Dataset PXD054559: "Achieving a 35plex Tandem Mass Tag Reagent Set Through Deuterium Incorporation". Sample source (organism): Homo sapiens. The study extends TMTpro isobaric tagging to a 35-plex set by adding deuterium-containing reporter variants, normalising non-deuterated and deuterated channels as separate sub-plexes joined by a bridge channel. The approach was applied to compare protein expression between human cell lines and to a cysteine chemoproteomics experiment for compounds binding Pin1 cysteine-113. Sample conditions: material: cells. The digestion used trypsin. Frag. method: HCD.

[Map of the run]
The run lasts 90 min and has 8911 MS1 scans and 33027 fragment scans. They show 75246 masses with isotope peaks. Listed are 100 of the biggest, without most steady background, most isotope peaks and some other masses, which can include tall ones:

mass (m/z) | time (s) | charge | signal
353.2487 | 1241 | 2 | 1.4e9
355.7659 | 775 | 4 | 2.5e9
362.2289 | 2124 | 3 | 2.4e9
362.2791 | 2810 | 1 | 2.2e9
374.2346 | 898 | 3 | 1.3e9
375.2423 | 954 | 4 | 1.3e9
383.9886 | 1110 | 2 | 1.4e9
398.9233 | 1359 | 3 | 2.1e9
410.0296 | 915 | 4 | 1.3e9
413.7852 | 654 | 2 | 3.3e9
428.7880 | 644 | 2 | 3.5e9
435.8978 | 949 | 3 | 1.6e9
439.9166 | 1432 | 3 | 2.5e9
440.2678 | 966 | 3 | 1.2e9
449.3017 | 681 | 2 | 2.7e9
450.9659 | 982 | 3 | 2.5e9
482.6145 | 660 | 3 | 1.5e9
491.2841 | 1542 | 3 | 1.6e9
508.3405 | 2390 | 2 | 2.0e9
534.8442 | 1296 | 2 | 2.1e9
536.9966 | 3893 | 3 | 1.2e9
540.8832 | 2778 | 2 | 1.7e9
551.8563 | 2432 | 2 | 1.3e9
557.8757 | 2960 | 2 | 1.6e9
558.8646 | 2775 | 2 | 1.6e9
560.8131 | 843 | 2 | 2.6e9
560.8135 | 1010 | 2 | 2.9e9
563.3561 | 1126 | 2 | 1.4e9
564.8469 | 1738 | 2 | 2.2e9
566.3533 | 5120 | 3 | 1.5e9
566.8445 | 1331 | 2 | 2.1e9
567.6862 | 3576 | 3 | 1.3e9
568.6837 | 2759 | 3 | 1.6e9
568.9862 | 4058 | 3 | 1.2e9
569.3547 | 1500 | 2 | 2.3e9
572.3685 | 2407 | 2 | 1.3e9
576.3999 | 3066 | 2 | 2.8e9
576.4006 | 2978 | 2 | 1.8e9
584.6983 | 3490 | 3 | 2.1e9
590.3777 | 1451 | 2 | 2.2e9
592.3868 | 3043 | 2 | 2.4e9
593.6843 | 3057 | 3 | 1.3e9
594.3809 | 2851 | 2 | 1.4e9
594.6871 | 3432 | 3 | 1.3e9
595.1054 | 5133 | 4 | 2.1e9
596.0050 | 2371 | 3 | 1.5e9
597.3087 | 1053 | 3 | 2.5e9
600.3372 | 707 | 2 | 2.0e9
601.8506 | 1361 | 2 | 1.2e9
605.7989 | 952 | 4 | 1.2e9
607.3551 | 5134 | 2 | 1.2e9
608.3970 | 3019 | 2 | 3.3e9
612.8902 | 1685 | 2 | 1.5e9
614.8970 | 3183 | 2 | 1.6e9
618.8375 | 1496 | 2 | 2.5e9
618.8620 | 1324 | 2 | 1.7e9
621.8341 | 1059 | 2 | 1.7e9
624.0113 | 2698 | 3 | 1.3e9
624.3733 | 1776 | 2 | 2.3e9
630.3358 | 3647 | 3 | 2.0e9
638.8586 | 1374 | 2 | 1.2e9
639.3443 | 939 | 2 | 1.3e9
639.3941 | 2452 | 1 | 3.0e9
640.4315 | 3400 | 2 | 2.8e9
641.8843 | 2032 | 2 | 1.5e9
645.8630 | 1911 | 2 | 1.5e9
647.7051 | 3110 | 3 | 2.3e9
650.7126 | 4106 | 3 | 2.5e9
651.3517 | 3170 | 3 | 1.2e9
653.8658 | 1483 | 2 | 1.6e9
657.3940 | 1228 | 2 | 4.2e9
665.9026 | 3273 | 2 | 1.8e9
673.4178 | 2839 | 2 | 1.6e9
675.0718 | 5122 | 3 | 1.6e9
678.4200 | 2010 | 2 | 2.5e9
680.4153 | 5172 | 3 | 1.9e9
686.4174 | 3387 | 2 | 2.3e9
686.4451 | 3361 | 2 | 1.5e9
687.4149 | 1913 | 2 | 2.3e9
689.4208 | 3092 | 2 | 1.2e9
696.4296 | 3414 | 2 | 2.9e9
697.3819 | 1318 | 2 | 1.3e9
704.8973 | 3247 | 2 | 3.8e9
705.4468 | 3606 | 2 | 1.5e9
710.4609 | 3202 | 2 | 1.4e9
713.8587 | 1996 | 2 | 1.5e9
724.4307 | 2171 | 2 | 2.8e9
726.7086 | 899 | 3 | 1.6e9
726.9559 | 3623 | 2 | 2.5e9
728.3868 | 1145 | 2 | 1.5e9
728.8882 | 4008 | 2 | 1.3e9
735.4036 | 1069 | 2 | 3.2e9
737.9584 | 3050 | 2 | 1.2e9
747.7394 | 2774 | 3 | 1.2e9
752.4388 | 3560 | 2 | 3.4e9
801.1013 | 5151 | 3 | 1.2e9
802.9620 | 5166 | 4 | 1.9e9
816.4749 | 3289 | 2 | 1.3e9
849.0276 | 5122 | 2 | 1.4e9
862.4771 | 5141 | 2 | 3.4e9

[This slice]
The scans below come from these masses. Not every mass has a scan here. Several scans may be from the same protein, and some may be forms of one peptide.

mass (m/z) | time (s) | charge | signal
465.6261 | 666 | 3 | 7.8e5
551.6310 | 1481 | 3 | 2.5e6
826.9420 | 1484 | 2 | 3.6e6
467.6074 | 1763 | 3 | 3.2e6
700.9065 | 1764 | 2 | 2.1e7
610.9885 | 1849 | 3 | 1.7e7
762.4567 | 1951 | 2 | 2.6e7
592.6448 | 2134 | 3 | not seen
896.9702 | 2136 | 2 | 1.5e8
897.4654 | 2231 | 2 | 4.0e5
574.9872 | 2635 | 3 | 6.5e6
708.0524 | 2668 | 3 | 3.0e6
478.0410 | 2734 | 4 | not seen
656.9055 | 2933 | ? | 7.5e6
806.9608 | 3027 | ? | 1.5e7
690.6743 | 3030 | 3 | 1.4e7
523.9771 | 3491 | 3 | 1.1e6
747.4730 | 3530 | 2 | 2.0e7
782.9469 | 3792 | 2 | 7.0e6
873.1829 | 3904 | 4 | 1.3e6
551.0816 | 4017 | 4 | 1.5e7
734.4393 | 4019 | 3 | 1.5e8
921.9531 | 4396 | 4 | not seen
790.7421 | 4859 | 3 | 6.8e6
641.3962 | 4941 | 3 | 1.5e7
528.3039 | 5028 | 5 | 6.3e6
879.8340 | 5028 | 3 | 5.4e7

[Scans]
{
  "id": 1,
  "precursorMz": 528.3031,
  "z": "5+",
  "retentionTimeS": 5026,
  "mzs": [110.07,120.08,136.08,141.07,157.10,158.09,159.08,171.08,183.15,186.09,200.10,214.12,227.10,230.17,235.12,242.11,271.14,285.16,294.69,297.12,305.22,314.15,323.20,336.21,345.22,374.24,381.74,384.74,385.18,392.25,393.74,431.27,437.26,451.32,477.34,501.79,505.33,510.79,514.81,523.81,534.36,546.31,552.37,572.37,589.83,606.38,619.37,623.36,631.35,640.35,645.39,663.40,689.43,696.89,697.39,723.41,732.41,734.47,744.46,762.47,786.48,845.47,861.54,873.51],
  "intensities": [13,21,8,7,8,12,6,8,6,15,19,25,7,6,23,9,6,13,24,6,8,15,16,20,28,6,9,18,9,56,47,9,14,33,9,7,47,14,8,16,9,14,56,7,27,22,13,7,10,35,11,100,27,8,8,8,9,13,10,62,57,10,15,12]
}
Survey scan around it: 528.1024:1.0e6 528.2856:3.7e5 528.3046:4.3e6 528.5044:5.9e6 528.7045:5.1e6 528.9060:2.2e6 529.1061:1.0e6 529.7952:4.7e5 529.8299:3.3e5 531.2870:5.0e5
Peak identities:
451.32 → y(1)
552.37 → y(2)
689.43 → y(3)
345.22 → y(3)²⁺
786.48 → y(4)
393.74 → y(4)²⁺
873.51 → y(5)
437.26 → y(5)²⁺
510.79 → y(6)²⁺
546.31 → y(7)²⁺
589.83 → y(8)²⁺
640.35 → y(9)²⁺
696.89 → y(10)²⁺
732.41 → y(11)²⁺
392.25 → b(1)
505.33 → b(2)
606.38 → b(3)
663.40 → b(4)
762.47 → b(5)
861.54 → b(6)
534.36 → y(2)-H2O
336.21 → y(3)-H2O²⁺
384.74 → y(4)-H2O²⁺
501.79 → y(6)-H2O²⁺
631.35 → y(9)-H2O²⁺
723.41 → y(11)-H2O²⁺
645.39 → b(4)-H2O
744.46 → b(5)-H2O
477.34 → a(2)
734.47 → a(5)
141.07 → internal TG-H2O
157.10 → internal GV
158.09 → internal NA-CO
159.08 → internal TG
186.09 → internal NA
200.10 → internal AQ
214.12 → internal VN
235.12 → internal PH
271.14 → internal AQA
285.16 → internal VNA
314.15 → internal NAQ
385.18 → internal NAQA
110.07 → imm. H
120.08 → imm. F
305.22 → cleaved tag
697.39 → y(10)²⁺ iso1
Top candidate: [+304.2071]-SLTGVVNAQALTSAFSPHTK[+304.2071]
Probability: 99%
Could also be: none in contention

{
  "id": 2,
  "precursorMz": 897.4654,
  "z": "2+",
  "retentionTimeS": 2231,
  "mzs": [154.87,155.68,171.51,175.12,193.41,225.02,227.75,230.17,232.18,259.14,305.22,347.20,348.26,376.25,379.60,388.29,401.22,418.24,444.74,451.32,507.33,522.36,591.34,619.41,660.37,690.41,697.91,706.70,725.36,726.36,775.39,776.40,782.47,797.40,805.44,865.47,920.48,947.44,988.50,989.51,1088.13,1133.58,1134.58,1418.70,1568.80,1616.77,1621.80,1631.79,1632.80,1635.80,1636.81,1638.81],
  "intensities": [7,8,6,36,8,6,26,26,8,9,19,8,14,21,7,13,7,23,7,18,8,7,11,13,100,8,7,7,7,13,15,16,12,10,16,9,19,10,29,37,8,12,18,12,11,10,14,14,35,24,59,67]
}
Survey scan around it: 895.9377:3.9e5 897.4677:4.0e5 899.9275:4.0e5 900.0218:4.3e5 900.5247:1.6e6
Peak identities:
175.12 → y(1)
347.20 → y(3)
418.24 → y(4)
660.37 → y(6)
775.39 → y(7)
989.51 → y(9)
1418.70 → y(14)
376.25 → b(1)
591.34 → b(4)
690.41 → b(5)
805.44 → b(6)
920.48 → b(7)
1134.58 → b(9)
259.14 → y(2)-NH3
401.22 → y(4)-NH3
348.26 → a(1)
305.22 → cleaved tag
Top candidate: [+304.2071]-AGTGVDN[+0.9840]VDLEAATR
Probability: 90%
Could also be: [+304.2071]-AGTGVDNVDLEAATR selected as M+1, 5%
The extra dalton could be deamidation or an isotope peak.

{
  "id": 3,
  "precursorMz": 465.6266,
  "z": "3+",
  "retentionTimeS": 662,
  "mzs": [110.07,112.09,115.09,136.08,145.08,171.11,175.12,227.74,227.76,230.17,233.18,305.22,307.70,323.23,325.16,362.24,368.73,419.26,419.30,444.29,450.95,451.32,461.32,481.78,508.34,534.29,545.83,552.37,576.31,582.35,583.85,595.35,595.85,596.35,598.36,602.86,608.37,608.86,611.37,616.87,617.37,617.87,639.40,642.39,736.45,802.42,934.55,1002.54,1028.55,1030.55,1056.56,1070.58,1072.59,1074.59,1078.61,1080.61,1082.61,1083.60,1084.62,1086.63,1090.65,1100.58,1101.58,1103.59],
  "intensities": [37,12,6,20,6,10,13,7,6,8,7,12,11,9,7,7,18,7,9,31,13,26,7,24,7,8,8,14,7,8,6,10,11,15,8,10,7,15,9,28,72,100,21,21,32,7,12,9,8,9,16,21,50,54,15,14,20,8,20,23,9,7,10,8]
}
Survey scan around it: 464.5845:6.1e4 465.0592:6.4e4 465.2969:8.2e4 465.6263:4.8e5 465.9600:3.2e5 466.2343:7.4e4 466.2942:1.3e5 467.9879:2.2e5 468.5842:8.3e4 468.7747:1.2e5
Peak identities:
451.32 → y(1)
552.37 → y(2)
639.40 → y(3)
736.45 → y(4)
368.73 → y(4)²⁺
934.55 → y(6)
461.32 → b(1)
642.39 → b(3)-NH3
112.09 → imm. R-NH3
305.22 → cleaved tag
Top candidate: [+304.2071]-RPTPSTK[+304.2071]
Probability: 99%
Could also be: none in contention

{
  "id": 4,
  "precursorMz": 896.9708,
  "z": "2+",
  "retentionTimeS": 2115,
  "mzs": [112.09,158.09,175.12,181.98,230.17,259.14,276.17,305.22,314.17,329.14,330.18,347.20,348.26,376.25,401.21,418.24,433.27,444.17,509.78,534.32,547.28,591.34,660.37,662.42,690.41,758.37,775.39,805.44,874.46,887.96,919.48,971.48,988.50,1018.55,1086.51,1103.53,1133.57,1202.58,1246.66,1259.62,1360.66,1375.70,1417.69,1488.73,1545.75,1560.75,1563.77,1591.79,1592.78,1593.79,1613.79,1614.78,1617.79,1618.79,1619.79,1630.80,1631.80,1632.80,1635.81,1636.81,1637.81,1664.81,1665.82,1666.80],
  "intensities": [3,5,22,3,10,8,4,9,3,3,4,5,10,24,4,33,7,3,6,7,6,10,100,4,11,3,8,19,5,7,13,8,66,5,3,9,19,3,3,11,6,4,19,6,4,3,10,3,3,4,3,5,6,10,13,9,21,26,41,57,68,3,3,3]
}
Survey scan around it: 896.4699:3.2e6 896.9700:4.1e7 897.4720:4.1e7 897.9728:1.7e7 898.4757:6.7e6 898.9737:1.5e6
Compared with scan 2, this peptide measures about 0.99 Da lighter. Recurring here: scan 2's b(4), b(5), b(6), y(1), y(3), y(4), y(6) and y(7). Shifted by that mass: that scan's b(7) to 919.48, b(9) to 1133.57, y(9) to 988.50, y(14) to 1417.69.
Peak identities:
175.12 → y(1)
276.17 → y(2)
347.20 → y(3)
418.24 → y(4)
547.28 → y(5)
660.37 → y(6)
775.39 → y(7)
874.46 → y(8)
988.50 → y(9)
1103.53 → y(10)
1259.62 → y(12)
1360.66 → y(13)
1417.69 → y(14)
376.25 → b(1)
433.27 → b(2)
534.32 → b(3)
591.34 → b(4)
690.41 → b(5)
805.44 → b(6)
919.48 → b(7)
1018.55 → b(8)
1133.57 → b(9)
1246.66 → b(10)
1375.70 → b(11)
158.09 → y(1)-NH3
259.14 → y(2)-NH3
330.18 → y(3)-NH3
401.21 → y(4)-NH3
758.37 → y(7)-NH3
971.48 → y(9)-NH3
1086.51 → y(10)-NH3
348.26 → a(1)
887.96 → precursor-H2O²⁺
314.17 → internal LEA
329.14 → internal VDN
444.17 → internal DNVD
112.09 → imm. R-NH3
305.22 → cleaved tag
Top candidate: [+304.2071]-AGTGVDNVDLEAATR
Probability: 99%
Could also be: none in contention

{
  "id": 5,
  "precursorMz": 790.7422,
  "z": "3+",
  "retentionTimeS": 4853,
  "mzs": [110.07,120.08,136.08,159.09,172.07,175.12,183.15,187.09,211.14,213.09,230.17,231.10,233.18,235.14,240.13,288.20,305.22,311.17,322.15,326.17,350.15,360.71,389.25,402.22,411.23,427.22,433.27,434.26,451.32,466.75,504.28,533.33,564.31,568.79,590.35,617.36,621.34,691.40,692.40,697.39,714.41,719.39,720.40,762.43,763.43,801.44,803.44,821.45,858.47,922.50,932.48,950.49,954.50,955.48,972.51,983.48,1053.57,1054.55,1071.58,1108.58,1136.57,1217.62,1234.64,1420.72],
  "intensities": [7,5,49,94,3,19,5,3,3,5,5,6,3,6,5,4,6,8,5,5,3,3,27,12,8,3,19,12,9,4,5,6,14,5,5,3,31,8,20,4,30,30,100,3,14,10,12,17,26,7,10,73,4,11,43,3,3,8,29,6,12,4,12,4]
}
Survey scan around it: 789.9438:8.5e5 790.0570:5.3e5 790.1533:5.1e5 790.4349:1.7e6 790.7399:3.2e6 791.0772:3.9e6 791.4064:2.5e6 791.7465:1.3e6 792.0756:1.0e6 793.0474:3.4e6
Peak identities:
175.12 → y(1)
288.20 → y(2)
389.25 → y(3)
504.28 → y(4)
617.36 → y(5)
714.41 → y(6)
801.44 → y(7)
858.47 → y(8)
972.51 → y(9)
1071.58 → y(10)
1234.64 → y(11)
1420.72 → y(12)
433.27 → b(1)
564.31 → b(2)
621.34 → b(3)
720.40 → b(4)
821.45 → b(5)
950.49 → b(6)
1136.57 → b(7)
697.39 → y(6)-NH3
954.50 → y(9)-H2O
955.48 → y(9)-NH3
1053.57 → y(10)-H2O
1054.55 → y(10)-NH3
1217.62 → y(11)-NH3
803.44 → b(5)-H2O
932.48 → b(6)-H2O
692.40 → a(4)
922.50 → a(6)
1108.58 → a(7)
172.07 → internal NG
183.15 → internal PI-CO
211.14 → internal PI
213.09 → internal TE-H2O
231.10 → internal TE
322.15 → internal WY-CO
326.17 → internal PID
350.15 → internal WY
427.22 → internal PIDT
136.08 → imm. Y
159.09 → imm. W
305.22 → cleaved tag
Top candidate: [+304.2071]-QMGVTEWYVNGSPIDTLR
Probability: 99%
Could also be: none in contention

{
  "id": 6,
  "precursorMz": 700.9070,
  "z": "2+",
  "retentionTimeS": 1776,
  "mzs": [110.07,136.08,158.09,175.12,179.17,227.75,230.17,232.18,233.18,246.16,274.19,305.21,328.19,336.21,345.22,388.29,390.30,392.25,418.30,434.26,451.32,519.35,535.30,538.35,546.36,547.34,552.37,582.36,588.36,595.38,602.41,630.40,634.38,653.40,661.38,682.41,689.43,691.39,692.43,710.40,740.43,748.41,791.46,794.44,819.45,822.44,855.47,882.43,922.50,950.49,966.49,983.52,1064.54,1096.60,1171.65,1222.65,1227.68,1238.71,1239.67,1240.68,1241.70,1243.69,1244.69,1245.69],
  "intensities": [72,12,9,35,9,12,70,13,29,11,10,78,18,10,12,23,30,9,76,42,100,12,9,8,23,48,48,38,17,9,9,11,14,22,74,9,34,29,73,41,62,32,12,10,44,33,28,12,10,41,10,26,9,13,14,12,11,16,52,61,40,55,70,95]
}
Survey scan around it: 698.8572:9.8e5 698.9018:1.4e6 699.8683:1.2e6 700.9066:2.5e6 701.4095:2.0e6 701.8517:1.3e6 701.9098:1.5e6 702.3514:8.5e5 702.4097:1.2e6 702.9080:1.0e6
Peak identities:
451.32 → y(1)
582.36 → y(2)
653.40 → y(3)
740.43 → y(4)
983.52 → y(6)
418.30 → b(1)
546.36 → b(2)
661.38 → b(3)
748.41 → b(4)
819.45 → b(5)
950.49 → b(6)
966.49 → y(6)-NH3
390.30 → a(1)
922.50 → a(6)
305.21 → cleaved tag
Top candidate: [+304.2071]-LQDSAMK[+304.2071]
Probability: 99%
Could also be: none in contention

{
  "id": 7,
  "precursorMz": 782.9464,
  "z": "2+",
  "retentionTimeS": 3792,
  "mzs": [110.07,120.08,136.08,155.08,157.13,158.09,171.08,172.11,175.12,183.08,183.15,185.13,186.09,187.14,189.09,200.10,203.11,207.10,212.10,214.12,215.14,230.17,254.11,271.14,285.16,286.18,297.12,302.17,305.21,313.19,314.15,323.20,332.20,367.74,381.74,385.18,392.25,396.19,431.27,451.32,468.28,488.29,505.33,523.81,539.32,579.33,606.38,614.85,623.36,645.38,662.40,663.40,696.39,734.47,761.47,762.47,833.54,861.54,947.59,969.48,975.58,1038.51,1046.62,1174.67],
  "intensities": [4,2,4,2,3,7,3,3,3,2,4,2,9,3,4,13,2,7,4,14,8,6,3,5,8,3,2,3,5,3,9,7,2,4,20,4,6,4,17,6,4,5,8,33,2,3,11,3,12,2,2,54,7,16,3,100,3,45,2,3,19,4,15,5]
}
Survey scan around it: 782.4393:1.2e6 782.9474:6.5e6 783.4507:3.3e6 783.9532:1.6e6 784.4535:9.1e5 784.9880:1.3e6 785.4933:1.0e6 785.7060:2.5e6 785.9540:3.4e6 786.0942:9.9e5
Compared with scan 1, the neutral mass is about 1072.60 Da lighter. The peaks in common include scan 1's b(1), b(2), b(3), b(4), b(5) and b(6).
Peak identities:
207.10 → y(2)
392.25 → b(1)
505.33 → b(2)
606.38 → b(3)
663.40 → b(4)
762.47 → b(5)
861.54 → b(6)
975.58 → b(7)
1046.62 → b(8)
1174.67 → b(9)
189.09 → y(2)-H2O
302.17 → y(3)-H2O
645.38 → b(4)-H2O
734.47 → a(5)
833.54 → a(6)
947.59 → a(7)
157.13 → internal AL-CO
158.09 → internal NA-CO
172.11 → internal AQ-CO
185.13 → internal AL
186.09 → internal NA
187.14 → internal LT-CO
200.10 → internal AQ
214.12 → internal VN
215.14 → internal LT
271.14 → internal AQA
285.16 → internal VNA
286.18 → internal ALT
313.19 → internal VVN
314.15 → internal NAQ
385.18 → internal NAQA
305.21 → cleaved tag
Top candidate: [+304.2071]-SLTGVVNAQALTS
Probability: 99%
Could also be: none in contention

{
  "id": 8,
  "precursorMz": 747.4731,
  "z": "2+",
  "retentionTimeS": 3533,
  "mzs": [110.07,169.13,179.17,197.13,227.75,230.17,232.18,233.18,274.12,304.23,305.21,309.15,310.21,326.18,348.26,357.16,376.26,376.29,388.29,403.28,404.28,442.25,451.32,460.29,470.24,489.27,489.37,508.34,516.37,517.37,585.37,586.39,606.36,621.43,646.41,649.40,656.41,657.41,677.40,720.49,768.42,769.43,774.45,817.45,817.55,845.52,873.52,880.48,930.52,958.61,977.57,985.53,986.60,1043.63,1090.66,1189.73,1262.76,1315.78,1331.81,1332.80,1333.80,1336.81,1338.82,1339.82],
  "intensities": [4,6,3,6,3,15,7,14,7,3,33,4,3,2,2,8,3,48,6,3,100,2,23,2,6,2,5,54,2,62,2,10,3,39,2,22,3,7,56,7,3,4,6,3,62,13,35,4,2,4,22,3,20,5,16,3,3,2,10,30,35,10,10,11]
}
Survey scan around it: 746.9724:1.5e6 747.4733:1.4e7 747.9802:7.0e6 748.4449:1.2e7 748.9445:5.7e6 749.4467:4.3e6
Peak identities:
451.32 → y(1)
508.34 → y(2)
621.43 → y(3)
720.49 → y(4)
817.55 → y(5)
977.57 → y(6)
1090.66 → y(7)
404.28 → b(1)
517.37 → b(2)
677.40 → b(3)
774.45 → b(4)
873.52 → b(5)
986.60 → b(6)
1043.63 → b(7)
376.29 → a(1)
489.37 → a(2)
649.40 → a(3)
845.52 → a(5)
958.61 → a(6)
169.13 → internal PV-CO
197.13 → internal PV
274.12 → internal LC[+57.0215]
310.21 → internal PVI
357.16 → internal C[+57.0215]PV
470.24 → internal LC[+57.0215]PV
305.21 → cleaved tag
Top candidate: [+304.2071]-VLC[+57.0215]PVIGK[+304.2071]
Probability: 99%
Could also be: none in contention

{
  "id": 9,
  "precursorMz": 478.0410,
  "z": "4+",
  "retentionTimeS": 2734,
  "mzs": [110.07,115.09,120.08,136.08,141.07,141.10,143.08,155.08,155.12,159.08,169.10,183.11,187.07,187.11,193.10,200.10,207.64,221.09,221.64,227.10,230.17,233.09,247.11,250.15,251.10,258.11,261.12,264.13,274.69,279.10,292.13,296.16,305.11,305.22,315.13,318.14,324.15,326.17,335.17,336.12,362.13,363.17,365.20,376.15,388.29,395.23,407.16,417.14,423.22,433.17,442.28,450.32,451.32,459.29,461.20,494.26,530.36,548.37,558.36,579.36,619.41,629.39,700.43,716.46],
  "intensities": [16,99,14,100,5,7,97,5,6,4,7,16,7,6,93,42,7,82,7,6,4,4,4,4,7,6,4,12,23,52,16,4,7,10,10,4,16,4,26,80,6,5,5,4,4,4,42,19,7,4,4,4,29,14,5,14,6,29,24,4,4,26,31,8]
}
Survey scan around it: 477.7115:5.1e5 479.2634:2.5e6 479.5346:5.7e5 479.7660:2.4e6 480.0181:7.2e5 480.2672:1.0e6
Peak identities:
451.32 → y(1)
548.37 → y(2)
274.69 → y(2)²⁺
619.41 → y(3)
716.46 → y(4)
459.29 → b(2)
558.36 → b(3)
629.39 → b(4)
700.43 → b(5)
530.36 → a(3)
305.22 → cleaved tag
Top candidate: [+304.2071]-PGVAAPPEVAPAPK[+304.2071]
Probability: 99%
Could also be: none in contention

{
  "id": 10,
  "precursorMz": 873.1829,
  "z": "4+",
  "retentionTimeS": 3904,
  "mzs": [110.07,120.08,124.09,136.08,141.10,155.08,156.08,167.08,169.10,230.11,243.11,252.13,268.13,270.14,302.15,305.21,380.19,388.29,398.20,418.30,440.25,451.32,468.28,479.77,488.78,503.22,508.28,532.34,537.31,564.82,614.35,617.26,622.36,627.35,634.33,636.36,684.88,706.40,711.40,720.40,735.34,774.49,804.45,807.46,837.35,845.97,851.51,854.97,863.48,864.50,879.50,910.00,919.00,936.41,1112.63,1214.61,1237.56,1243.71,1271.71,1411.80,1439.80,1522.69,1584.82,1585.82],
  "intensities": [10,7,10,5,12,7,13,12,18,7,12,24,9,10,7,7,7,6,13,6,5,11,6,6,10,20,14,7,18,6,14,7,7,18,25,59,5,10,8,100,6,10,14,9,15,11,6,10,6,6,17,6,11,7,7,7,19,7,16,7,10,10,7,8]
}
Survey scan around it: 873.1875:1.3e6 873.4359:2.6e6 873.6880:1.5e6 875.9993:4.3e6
Peak identities:
156.08 → y(1)
243.11 → y(2)
503.22 → y(4)
617.26 → y(5)
837.35 → y(7)
936.41 → y(8)
1237.56 → y(11)
1522.69 → y(14)
879.50 → b(5)
440.25 → b(5)²⁺
488.78 → b(6)²⁺
537.31 → b(7)²⁺
1271.71 → b(9)
636.36 → b(9)²⁺
684.88 → b(10)²⁺
1439.80 → b(11)
720.40 → b(11)²⁺
804.45 → b(13)²⁺
854.97 → b(14)²⁺
919.00 → b(15)²⁺
479.77 → b(6)-H2O²⁺
627.35 → b(9)-H2O²⁺
711.40 → b(11)-H2O²⁺
845.97 → b(14)-H2O²⁺
910.00 → b(15)-H2O²⁺
851.51 → a(5)
1243.71 → a(9)
1411.80 → a(11)
141.10 → internal AP-CO
155.08 → internal PG
169.10 → internal AP
230.11 → internal TQ
252.13 → internal TPA-H2O
270.14 → internal TPA
302.15 → internal PGF
398.20 → internal PATQ
110.07 → imm. H
120.08 → imm. F
136.08 → imm. Y
305.21 → cleaved tag
Top candidate: [+304.2071]-RPSYAPPPTPAPATQMPSTPGFVGYNPYSH
Probability: 99%
Could also be: none in contention

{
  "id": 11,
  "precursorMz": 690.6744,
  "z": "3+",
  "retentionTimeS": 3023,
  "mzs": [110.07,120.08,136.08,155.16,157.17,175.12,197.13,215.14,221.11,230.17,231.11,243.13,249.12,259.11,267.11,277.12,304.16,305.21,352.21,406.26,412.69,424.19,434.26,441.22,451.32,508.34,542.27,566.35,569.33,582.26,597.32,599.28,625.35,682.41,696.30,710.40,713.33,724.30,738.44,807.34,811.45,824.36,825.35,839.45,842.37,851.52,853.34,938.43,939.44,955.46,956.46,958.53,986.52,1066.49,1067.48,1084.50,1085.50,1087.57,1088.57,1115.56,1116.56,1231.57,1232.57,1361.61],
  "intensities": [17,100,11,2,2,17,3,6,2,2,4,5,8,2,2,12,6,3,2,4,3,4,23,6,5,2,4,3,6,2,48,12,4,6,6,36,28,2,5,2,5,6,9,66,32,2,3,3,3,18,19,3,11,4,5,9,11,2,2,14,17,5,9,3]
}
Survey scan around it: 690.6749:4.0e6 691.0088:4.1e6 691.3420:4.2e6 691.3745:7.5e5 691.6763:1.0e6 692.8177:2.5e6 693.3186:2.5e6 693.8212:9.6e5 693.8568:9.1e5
Peak identities:
175.12 → y(1)
304.16 → y(2)
441.22 → y(3)
221.11 → y(3)²⁺
542.27 → y(4)
599.28 → y(5)
713.33 → y(6)
842.37 → y(7)
955.46 → y(8)
1084.50 → y(9)
1231.57 → y(10)
434.26 → b(1)
597.32 → b(2)
710.40 → b(3)
839.45 → b(4)
986.52 → b(5)
1115.56 → b(6)
424.19 → y(3)-NH3
582.26 → y(5)-NH3
696.30 → y(6)-NH3
824.36 → y(7)-H2O
825.35 → y(7)-NH3
412.69 → y(7)-H2O²⁺
938.43 → y(8)-NH3
1066.49 → y(9)-H2O
1067.48 → y(9)-NH3
939.44 → b(13)-H2O²⁺
406.26 → a(1)
569.33 → a(2)
682.41 → a(3)
811.45 → a(4)
1087.57 → a(6)
215.14 → internal LE-CO
243.13 → internal LE
249.12 → internal EF-CO
259.11 → internal EF-H2O
267.11 → internal HE
277.12 → internal EF
110.07 → imm. H
120.08 → imm. F
136.08 → imm. Y
305.21 → cleaved tag
956.46 → y(8) iso1
1085.50 → y(9) iso1
1088.57 → a(6) iso1
1116.56 → b(6) iso1
Top candidate: [+304.2071]-EYLEFEIENGTHER
Probability: 99%
Could also be: none in contention

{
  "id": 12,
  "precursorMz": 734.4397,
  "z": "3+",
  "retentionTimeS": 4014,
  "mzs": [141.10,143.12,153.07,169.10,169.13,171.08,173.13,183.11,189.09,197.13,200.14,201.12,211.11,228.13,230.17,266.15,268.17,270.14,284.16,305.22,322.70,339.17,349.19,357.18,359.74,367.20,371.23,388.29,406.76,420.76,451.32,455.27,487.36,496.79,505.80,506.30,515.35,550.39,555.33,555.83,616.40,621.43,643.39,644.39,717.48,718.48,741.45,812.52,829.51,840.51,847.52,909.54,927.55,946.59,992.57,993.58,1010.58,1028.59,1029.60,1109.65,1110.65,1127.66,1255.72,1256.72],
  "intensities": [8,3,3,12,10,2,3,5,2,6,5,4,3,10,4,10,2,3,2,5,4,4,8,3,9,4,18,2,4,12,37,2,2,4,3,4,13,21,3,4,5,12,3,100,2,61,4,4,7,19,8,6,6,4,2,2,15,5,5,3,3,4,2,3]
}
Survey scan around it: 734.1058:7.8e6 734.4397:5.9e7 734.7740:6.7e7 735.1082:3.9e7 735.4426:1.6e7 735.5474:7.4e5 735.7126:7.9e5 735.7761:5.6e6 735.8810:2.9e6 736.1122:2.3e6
Peak identities:
451.32 → y(1)
550.39 → y(2)
621.43 → y(3)
718.48 → y(4)
359.74 → y(4)²⁺
847.52 → y(5)
946.59 → y(6)
515.35 → b(2)
644.39 → b(3)
741.45 → b(4)
840.51 → b(5)
927.55 → b(6)
1028.59 → b(7)
1127.66 → b(8)
1255.72 → b(9)
829.51 → y(5)-H2O
909.54 → b(6)-H2O
1010.58 → b(7)-H2O
1109.65 → b(8)-H2O
487.36 → a(2)
616.40 → a(3)
812.52 → a(5)
141.10 → internal PA-CO
169.10 → internal PA
169.13 → internal PV-CO
171.08 → internal ST-H2O
173.13 → internal TV-CO
183.11 → internal TV-H2O
189.09 → internal ST
197.13 → internal PV
200.14 → internal VQ-CO
201.12 → internal TV
228.13 → internal VQ
266.15 → internal PVS-H2O
268.17 → internal PAV
284.16 → internal PVS
339.17 → internal QVE-H2O
357.18 → internal QVE
305.22 → cleaved tag
1029.60 → b(7) iso1
1110.65 → b(8)-H2O iso1
Top candidate: [+304.2071]-PLEPVSTVQVEPAVK[+304.2071]
Probability: 99%
Could also be: none in contention

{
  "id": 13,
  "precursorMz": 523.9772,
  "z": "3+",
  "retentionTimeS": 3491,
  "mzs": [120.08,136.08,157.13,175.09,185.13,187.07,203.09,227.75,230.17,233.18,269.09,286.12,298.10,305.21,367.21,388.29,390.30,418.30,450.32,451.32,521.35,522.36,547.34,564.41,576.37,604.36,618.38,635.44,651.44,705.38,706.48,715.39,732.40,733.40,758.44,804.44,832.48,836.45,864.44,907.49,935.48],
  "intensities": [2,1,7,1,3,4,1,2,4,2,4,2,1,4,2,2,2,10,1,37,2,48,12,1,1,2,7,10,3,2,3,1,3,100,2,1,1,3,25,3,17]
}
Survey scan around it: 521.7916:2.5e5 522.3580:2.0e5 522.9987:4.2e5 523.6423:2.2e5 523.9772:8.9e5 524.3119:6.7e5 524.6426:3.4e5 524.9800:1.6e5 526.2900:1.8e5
Peak identities:
451.32 → y(1)
522.36 → y(2)
635.44 → y(3)
706.48 → y(4)
418.30 → b(1)
547.34 → b(2)
618.38 → b(3)
733.40 → b(4)
864.44 → b(5)
935.48 → b(6)
715.39 → b(4)-H2O
390.30 → a(1)
836.45 → a(5)
907.49 → a(6)
157.13 → internal AL-CO
175.09 → internal MA-CO
185.13 → internal AL
187.07 → internal AD
203.09 → internal MA
305.21 → cleaved tag
Top candidate: [+304.2071]-LEADMALAK[+304.2071]
Probability: 99%
Could also be: none in contention

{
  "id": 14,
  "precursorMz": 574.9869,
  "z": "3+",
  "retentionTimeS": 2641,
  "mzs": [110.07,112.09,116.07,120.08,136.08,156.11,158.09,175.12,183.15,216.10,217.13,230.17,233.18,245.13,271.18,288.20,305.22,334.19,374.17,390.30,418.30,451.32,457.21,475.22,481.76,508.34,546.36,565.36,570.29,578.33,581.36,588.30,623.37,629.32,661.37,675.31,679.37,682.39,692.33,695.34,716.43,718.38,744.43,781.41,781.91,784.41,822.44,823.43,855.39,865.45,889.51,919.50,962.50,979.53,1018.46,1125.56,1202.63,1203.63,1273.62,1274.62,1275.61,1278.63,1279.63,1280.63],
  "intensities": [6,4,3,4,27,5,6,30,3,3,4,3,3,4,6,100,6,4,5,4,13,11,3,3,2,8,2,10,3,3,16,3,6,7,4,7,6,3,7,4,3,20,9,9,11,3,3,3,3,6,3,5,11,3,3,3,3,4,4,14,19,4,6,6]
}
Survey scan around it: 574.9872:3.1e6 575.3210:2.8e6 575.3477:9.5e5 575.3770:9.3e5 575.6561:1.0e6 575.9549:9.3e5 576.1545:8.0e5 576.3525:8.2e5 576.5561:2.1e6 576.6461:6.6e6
Peak identities:
175.12 → y(1)
288.20 → y(2)
629.32 → y(5)
979.53 → y(8)
418.30 → b(1)
581.36 → b(2)
744.43 → b(3)
718.38 → b(9)²⁺
158.09 → y(1)-NH3
271.18 → y(2)-NH3
865.45 → y(7)-NH3
962.50 → y(8)-NH3
481.76 → y(8)-NH3²⁺
1125.56 → y(9)-NH3
390.30 → a(1)
716.43 → a(3)
692.33 → internal PPRPED
112.09 → imm. R-NH3
136.08 → imm. Y
305.22 → cleaved tag
Top candidate: [+304.2071]-LYYPPRPEDLR
Probability: 99%
Could also be: none in contention

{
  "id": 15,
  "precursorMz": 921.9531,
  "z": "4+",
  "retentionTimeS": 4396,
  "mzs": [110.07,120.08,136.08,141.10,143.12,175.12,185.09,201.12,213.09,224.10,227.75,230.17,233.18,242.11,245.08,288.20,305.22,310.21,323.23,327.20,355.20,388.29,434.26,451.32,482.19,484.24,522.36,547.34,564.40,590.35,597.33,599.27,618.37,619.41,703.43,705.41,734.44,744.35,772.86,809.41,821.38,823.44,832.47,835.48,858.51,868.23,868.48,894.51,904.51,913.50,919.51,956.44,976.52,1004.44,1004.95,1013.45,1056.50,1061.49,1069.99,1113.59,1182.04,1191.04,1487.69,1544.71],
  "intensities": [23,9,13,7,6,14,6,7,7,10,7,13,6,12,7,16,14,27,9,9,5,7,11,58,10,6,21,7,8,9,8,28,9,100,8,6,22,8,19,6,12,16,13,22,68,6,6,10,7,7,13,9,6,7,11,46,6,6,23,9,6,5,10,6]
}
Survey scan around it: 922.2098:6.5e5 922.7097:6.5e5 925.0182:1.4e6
Peak identities:
451.32 → y(1)
522.36 → y(2)
619.41 → y(3)
310.21 → y(3)²⁺
734.44 → y(4)
835.48 → y(5)
434.26 → b(1)
547.34 → b(2)
618.37 → b(3)
705.41 → b(4)
919.51 → b(6)
976.52 → b(7)
1113.59 → b(8)
1487.69 → b(12)
744.35 → b(12)²⁺
1544.71 → b(13)
772.86 → b(13)²⁺
821.38 → b(14)²⁺
1013.45 → b(18)²⁺
1069.99 → b(19)²⁺
1004.44 → b(18)-H2O²⁺
1004.95 → b(18)-NH3²⁺
1061.49 → b(19)-NH3²⁺
1182.04 → b(22)-NH3²⁺
185.09 → internal PS
213.09 → internal DP
224.10 → internal PSG-H2O
242.11 → internal PSG
245.08 → internal ED
355.20 → internal LPSG
482.19 → internal PPGDD
484.24 → internal PSGIE
599.27 → internal PSGIED
110.07 → imm. H
305.22 → cleaved tag
Top candidate: [+304.2071]-ELASVN[+0.9840]GHSGDDGPPGDDLPSGIEDITDPAK[+304.2071]
Probability: 98%
Could also be: none in contention

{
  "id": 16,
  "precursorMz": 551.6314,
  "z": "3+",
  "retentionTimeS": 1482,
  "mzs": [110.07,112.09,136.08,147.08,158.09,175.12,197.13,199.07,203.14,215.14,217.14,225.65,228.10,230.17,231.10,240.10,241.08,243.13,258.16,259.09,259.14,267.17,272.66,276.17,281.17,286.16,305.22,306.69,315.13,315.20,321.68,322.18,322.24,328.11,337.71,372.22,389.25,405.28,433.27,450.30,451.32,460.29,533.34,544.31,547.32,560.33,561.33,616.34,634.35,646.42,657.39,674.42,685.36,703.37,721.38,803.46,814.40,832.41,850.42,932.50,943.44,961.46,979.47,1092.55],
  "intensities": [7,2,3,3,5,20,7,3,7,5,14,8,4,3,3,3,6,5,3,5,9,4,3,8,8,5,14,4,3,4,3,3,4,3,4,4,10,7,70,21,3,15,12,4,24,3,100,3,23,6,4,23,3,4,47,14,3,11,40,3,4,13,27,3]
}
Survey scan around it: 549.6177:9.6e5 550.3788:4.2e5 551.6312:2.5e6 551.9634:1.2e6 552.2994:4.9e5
Peak identities:
175.12 → y(1)
276.17 → y(2)
389.25 → y(3)
460.29 → y(4)
547.32 → y(5)
634.35 → y(6)
721.38 → y(7)
850.42 → y(8)
979.47 → y(9)
1092.55 → y(10)
433.27 → b(1)
561.33 → b(2)
674.42 → b(3)
803.46 → b(4)
932.50 → b(5)
158.09 → y(1)-NH3
258.16 → y(2)-H2O
259.14 → y(2)-NH3
372.22 → y(3)-NH3
616.34 → y(6)-H2O
703.37 → y(7)-H2O
832.41 → y(8)-H2O
961.46 → y(9)-H2O
544.31 → b(2)-NH3
657.39 → b(3)-NH3
405.28 → a(1)
533.34 → a(2)
646.42 → a(3)
197.13 → internal LT-H2O
215.14 → internal LT
231.10 → internal EE-CO
241.08 → internal EE-H2O
243.13 → internal LE
259.09 → internal EE
112.09 → imm. R-NH3
305.22 → cleaved tag
Top candidate: [+304.2071]-QQLEESSSALTR
Probability: 99%
Could also be: none in contention

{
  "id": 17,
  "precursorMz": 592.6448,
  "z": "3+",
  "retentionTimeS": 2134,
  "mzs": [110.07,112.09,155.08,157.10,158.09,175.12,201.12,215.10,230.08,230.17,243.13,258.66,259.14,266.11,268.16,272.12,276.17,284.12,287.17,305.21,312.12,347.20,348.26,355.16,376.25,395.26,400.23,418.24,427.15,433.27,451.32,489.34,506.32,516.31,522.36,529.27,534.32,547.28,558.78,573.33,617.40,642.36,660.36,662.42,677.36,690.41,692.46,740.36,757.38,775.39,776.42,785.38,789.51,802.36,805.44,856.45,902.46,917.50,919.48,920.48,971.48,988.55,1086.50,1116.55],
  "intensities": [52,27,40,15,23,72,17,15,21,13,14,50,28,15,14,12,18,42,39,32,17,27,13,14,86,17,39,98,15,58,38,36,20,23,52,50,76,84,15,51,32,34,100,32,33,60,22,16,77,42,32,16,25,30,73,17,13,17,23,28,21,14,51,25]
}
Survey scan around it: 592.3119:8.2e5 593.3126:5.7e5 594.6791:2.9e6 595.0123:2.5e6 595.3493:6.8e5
Relative to scan 4, the neutral mass is about 17.01 Da lighter. Recurring here: that scan's b(6), y(1), y(2), y(3), y(4), y(5), y(6) and y(7). Moved by the same mass: scan 4's b(7) to 902.46, b(9) to 1116.55, y(9) to 971.48, y(10) to 1086.50.
Peak identities:
175.12 → y(1)
276.17 → y(2)
347.20 → y(3)
418.24 → y(4)
547.28 → y(5)
660.36 → y(6)
775.39 → y(7)
971.48 → y(9)
1086.50 → y(10)
376.25 → b(1)
433.27 → b(2)
534.32 → b(3)
690.41 → b(5)
805.44 → b(6)
902.46 → b(7)
1116.55 → b(9)
158.09 → y(1)-NH3
259.14 → y(2)-NH3
400.23 → y(4)-H2O
529.27 → y(5)-H2O
642.36 → y(6)-H2O
757.38 → y(7)-H2O
856.45 → y(8)-H2O
516.31 → b(3)-H2O
573.33 → b(4)-H2O
348.26 → a(1)
506.32 → a(3)
662.42 → a(5)
157.10 → internal GV
215.10 → internal VD
243.13 → internal LE
272.12 → internal GVD
312.12 → internal VDN[-17.0265]
427.15 → internal DN[-17.0265]VD
112.09 → imm. R-NH3
305.21 → cleaved tag
Top candidate: [+304.2071]-AGTGVDN[-17.0265]VDLEAATR
Probability: 70%
Could also be: none in contention

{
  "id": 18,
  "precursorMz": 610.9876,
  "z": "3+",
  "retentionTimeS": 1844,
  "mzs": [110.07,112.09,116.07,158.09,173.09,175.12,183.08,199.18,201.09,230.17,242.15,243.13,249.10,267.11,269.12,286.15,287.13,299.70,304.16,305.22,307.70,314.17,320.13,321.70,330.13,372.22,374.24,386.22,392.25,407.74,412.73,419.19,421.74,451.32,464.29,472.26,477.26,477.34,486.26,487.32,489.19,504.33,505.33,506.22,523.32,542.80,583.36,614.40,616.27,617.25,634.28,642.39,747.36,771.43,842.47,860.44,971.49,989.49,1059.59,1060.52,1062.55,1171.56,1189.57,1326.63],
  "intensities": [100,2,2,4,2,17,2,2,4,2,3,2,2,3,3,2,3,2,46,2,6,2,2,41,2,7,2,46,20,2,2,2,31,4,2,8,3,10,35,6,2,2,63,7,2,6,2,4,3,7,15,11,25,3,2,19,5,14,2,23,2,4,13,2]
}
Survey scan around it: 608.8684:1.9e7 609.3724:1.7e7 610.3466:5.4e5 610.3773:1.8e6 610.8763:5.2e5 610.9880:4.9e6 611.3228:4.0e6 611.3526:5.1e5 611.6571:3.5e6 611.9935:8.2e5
Peak identities:
175.12 → y(1)
304.16 → y(2)
419.19 → y(3)
506.22 → y(4)
634.28 → y(5)
747.36 → y(6)
860.44 → y(7)
989.49 → y(8)
1060.52 → y(9)
1189.57 → y(10)
1326.63 → y(11)
392.25 → b(1)
505.33 → b(2)
642.39 → b(3)
321.70 → b(3)²⁺
771.43 → b(4)
386.22 → b(4)²⁺
842.47 → b(5)
421.74 → b(5)²⁺
486.26 → b(6)²⁺
542.80 → b(7)²⁺
158.09 → y(1)-NH3
286.15 → y(2)-H2O
287.13 → y(2)-NH3
489.19 → y(4)-NH3
616.27 → y(5)-H2O
617.25 → y(5)-NH3
1171.56 → y(10)-H2O
487.32 → b(2)-H2O
412.73 → b(5)-H2O²⁺
477.26 → b(6)-H2O²⁺
477.34 → a(2)
614.40 → a(3)
173.09 → internal EA-CO
183.08 → internal EA-H2O
201.09 → internal EA
242.15 → internal LQ
243.13 → internal EL
249.10 → internal HE-H2O
267.11 → internal HE
314.17 → internal AEL
330.13 → internal EAE
110.07 → imm. H
112.09 → imm. R-NH3
305.22 → cleaved tag
Top candidate: [+304.2071]-SLHEAELLQSDER
Probability: 99%
Could also be: none in contention

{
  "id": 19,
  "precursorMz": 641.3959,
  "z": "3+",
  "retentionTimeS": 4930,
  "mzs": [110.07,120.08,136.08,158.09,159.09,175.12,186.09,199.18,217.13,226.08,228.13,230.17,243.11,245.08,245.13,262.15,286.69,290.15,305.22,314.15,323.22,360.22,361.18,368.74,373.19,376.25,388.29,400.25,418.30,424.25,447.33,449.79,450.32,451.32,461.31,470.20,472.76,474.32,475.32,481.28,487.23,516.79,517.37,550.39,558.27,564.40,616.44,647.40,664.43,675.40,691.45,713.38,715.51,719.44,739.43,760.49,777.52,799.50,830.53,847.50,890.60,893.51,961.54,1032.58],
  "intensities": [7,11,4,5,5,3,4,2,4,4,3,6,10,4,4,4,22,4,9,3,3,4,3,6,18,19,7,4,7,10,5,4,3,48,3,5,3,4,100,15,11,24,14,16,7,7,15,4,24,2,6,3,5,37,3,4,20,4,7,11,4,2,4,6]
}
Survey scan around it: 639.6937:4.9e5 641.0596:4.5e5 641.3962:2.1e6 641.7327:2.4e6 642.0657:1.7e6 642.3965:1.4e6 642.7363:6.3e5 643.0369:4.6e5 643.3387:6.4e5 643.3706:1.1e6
Peak identities:
451.32 → y(1)
550.39 → y(2)
664.43 → y(3)
777.52 → y(4)
890.60 → y(5)
376.25 → b(1)
475.32 → b(2)
719.44 → b(4)
847.50 → b(5)
961.54 → b(6)
1032.58 → b(7)
647.40 → y(3)-NH3
760.49 → y(4)-NH3
447.33 → a(2)
691.45 → a(4)
158.09 → internal NA-CO
186.09 → internal NA
217.13 → internal PF-CO
228.13 → internal LN
243.11 → internal QN
245.13 → internal PF
314.15 → internal QNA
373.19 → internal PFQ
487.23 → internal PFQN
558.27 → internal PFQNA
120.08 → imm. F
305.22 → cleaved tag
Top candidate: [+304.2071]-AVPFQNAILNVK[+304.2071]
Probability: 99%
Could also be: none in contention

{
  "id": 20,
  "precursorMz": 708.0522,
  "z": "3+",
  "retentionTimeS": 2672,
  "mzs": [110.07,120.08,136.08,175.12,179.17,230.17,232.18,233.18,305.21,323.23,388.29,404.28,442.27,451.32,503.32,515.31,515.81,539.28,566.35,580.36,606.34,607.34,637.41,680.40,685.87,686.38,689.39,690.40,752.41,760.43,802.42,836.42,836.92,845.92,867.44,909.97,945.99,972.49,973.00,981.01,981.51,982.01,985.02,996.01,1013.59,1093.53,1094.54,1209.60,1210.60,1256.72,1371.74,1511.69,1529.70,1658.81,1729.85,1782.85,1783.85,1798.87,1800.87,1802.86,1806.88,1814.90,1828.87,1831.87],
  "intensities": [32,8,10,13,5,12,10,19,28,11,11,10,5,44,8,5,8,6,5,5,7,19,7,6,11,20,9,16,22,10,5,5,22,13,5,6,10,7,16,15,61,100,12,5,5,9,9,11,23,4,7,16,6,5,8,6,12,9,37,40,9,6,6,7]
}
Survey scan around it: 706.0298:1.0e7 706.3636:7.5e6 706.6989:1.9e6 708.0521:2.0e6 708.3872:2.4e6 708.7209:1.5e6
Peak identities:
451.32 → y(1)
566.35 → y(2)
752.41 → y(4)
867.44 → y(5)
1093.53 → y(7)
503.32 → b(2)
689.39 → b(3)
760.43 → b(4)
515.31 → b(6)²⁺
685.87 → b(9)²⁺
836.42 → b(12)²⁺
305.21 → cleaved tag
1094.54 → y(7) iso1
Top candidate: [+304.2071]-PTWALRPEDGEDK[+304.2071]
Probability: 90%
Could also be: none in contention

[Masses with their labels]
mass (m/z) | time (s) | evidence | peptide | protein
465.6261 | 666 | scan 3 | [+304.2071]-RPTPSTK[+304.2071] | CEP131
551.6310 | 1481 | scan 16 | [+304.2071]-QQLEESSSALTR | CEP131
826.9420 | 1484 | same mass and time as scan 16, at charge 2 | [+304.2071]-QQLEESSSALTR | CEP131
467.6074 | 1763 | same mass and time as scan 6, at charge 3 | [+304.2071]-LQDSAMK[+304.2071] | CUL5
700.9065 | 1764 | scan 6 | [+304.2071]-LQDSAMK[+304.2071] | CUL5
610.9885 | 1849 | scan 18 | [+304.2071]-SLHEAELLQSDER | CEP131
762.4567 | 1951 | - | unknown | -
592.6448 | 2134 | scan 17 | [+304.2071]-AGTGVDN[-17.0265]VDLEAATR (uncertain) | PHGDH, if the peptide is right
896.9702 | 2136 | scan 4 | [+304.2071]-AGTGVDNVDLEAATR | PHGDH
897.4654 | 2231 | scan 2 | [+304.2071]-AGTGVDN[+0.9840]VDLEAATR | PHGDH
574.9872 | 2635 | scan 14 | [+304.2071]-LYYPPRPEDLR | ASMTL
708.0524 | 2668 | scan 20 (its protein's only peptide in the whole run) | [+304.2071]-PTWALRPEDGEDK[+304.2071] | MISP (rests on one peptide)
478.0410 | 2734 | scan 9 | [+304.2071]-PGVAAPPEVAPAPK[+304.2071] | PRRC2C
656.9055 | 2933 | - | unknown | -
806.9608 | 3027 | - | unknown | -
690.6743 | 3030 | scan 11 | [+304.2071]-EYLEFEIENGTHER | PRPF39
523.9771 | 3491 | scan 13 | [+304.2071]-LEADMALAK[+304.2071] | CEP131
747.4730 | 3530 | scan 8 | [+304.2071]-VLC[+57.0215]PVIGK[+304.2071] | ASMTL
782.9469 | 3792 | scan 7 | [+304.2071]-SLTGVVNAQALTS | PHGDH
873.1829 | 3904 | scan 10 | [+304.2071]-RPSYAPPPTPAPATQMPSTPGFVGYNPYSH | SMARCE1
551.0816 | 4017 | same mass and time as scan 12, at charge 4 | [+304.2071]-PLEPVSTVQVEPAVK[+304.2071] | PRRC2C
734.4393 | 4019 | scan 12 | [+304.2071]-PLEPVSTVQVEPAVK[+304.2071] | PRRC2C
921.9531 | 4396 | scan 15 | [+304.2071]-ELASVN[+0.9840]GHSGDDGPPGDDLPSGIEDITDPAK[+304.2071] | PRPF39
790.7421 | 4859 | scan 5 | [+304.2071]-QMGVTEWYVNGSPIDTLR | WIZ
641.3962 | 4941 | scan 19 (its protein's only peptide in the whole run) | [+304.2071]-AVPFQNAILNVK[+304.2071] | ARL15 (rests on one peptide)
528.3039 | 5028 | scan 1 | [+304.2071]-SLTGVVNAQALTSAFSPHTK[+304.2071] | PHGDH
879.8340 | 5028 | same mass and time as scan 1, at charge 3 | [+304.2071]-SLTGVVNAQALTSAFSPHTK[+304.2071] | PHGDH

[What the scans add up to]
- Scans 1, 2, 4 and 7: 3 peptides of D-3-phosphoglycerate dehydrogenase (PHGDH, O43175). These scans cover residues 76-90 and 311-330 of its 533 residues. Scan 17 may belong here too.
- Scans 3, 13, 16 and 18: 4 peptides of Centrosomal protein of 131 kDa (CEP131, Q9UPN4). These scans cover residues 731-743, 823-834, 907-915 and 1077-1083 of its 1083 residues.
- Scans 8 and 14: 2 peptides of Probable bifunctional dTTP/UTP pyrophosphatase/methyltransferase protein (ASMTL, O95671). These scans cover residues 2-9 and 211-221 of its 621 residues.
- Scans 9 and 12: 2 peptides of Protein PRRC2C (PRRC2C, Q9Y520). These scans cover residues 106-119 and 1106-1120 of its 2896 residues.
- Scans 11 and 15: 2 peptides of Pre-mRNA-processing factor 39 (PRPF39, Q86UA1). These scans cover residues 271-301 and 358-371 of its 669 residues.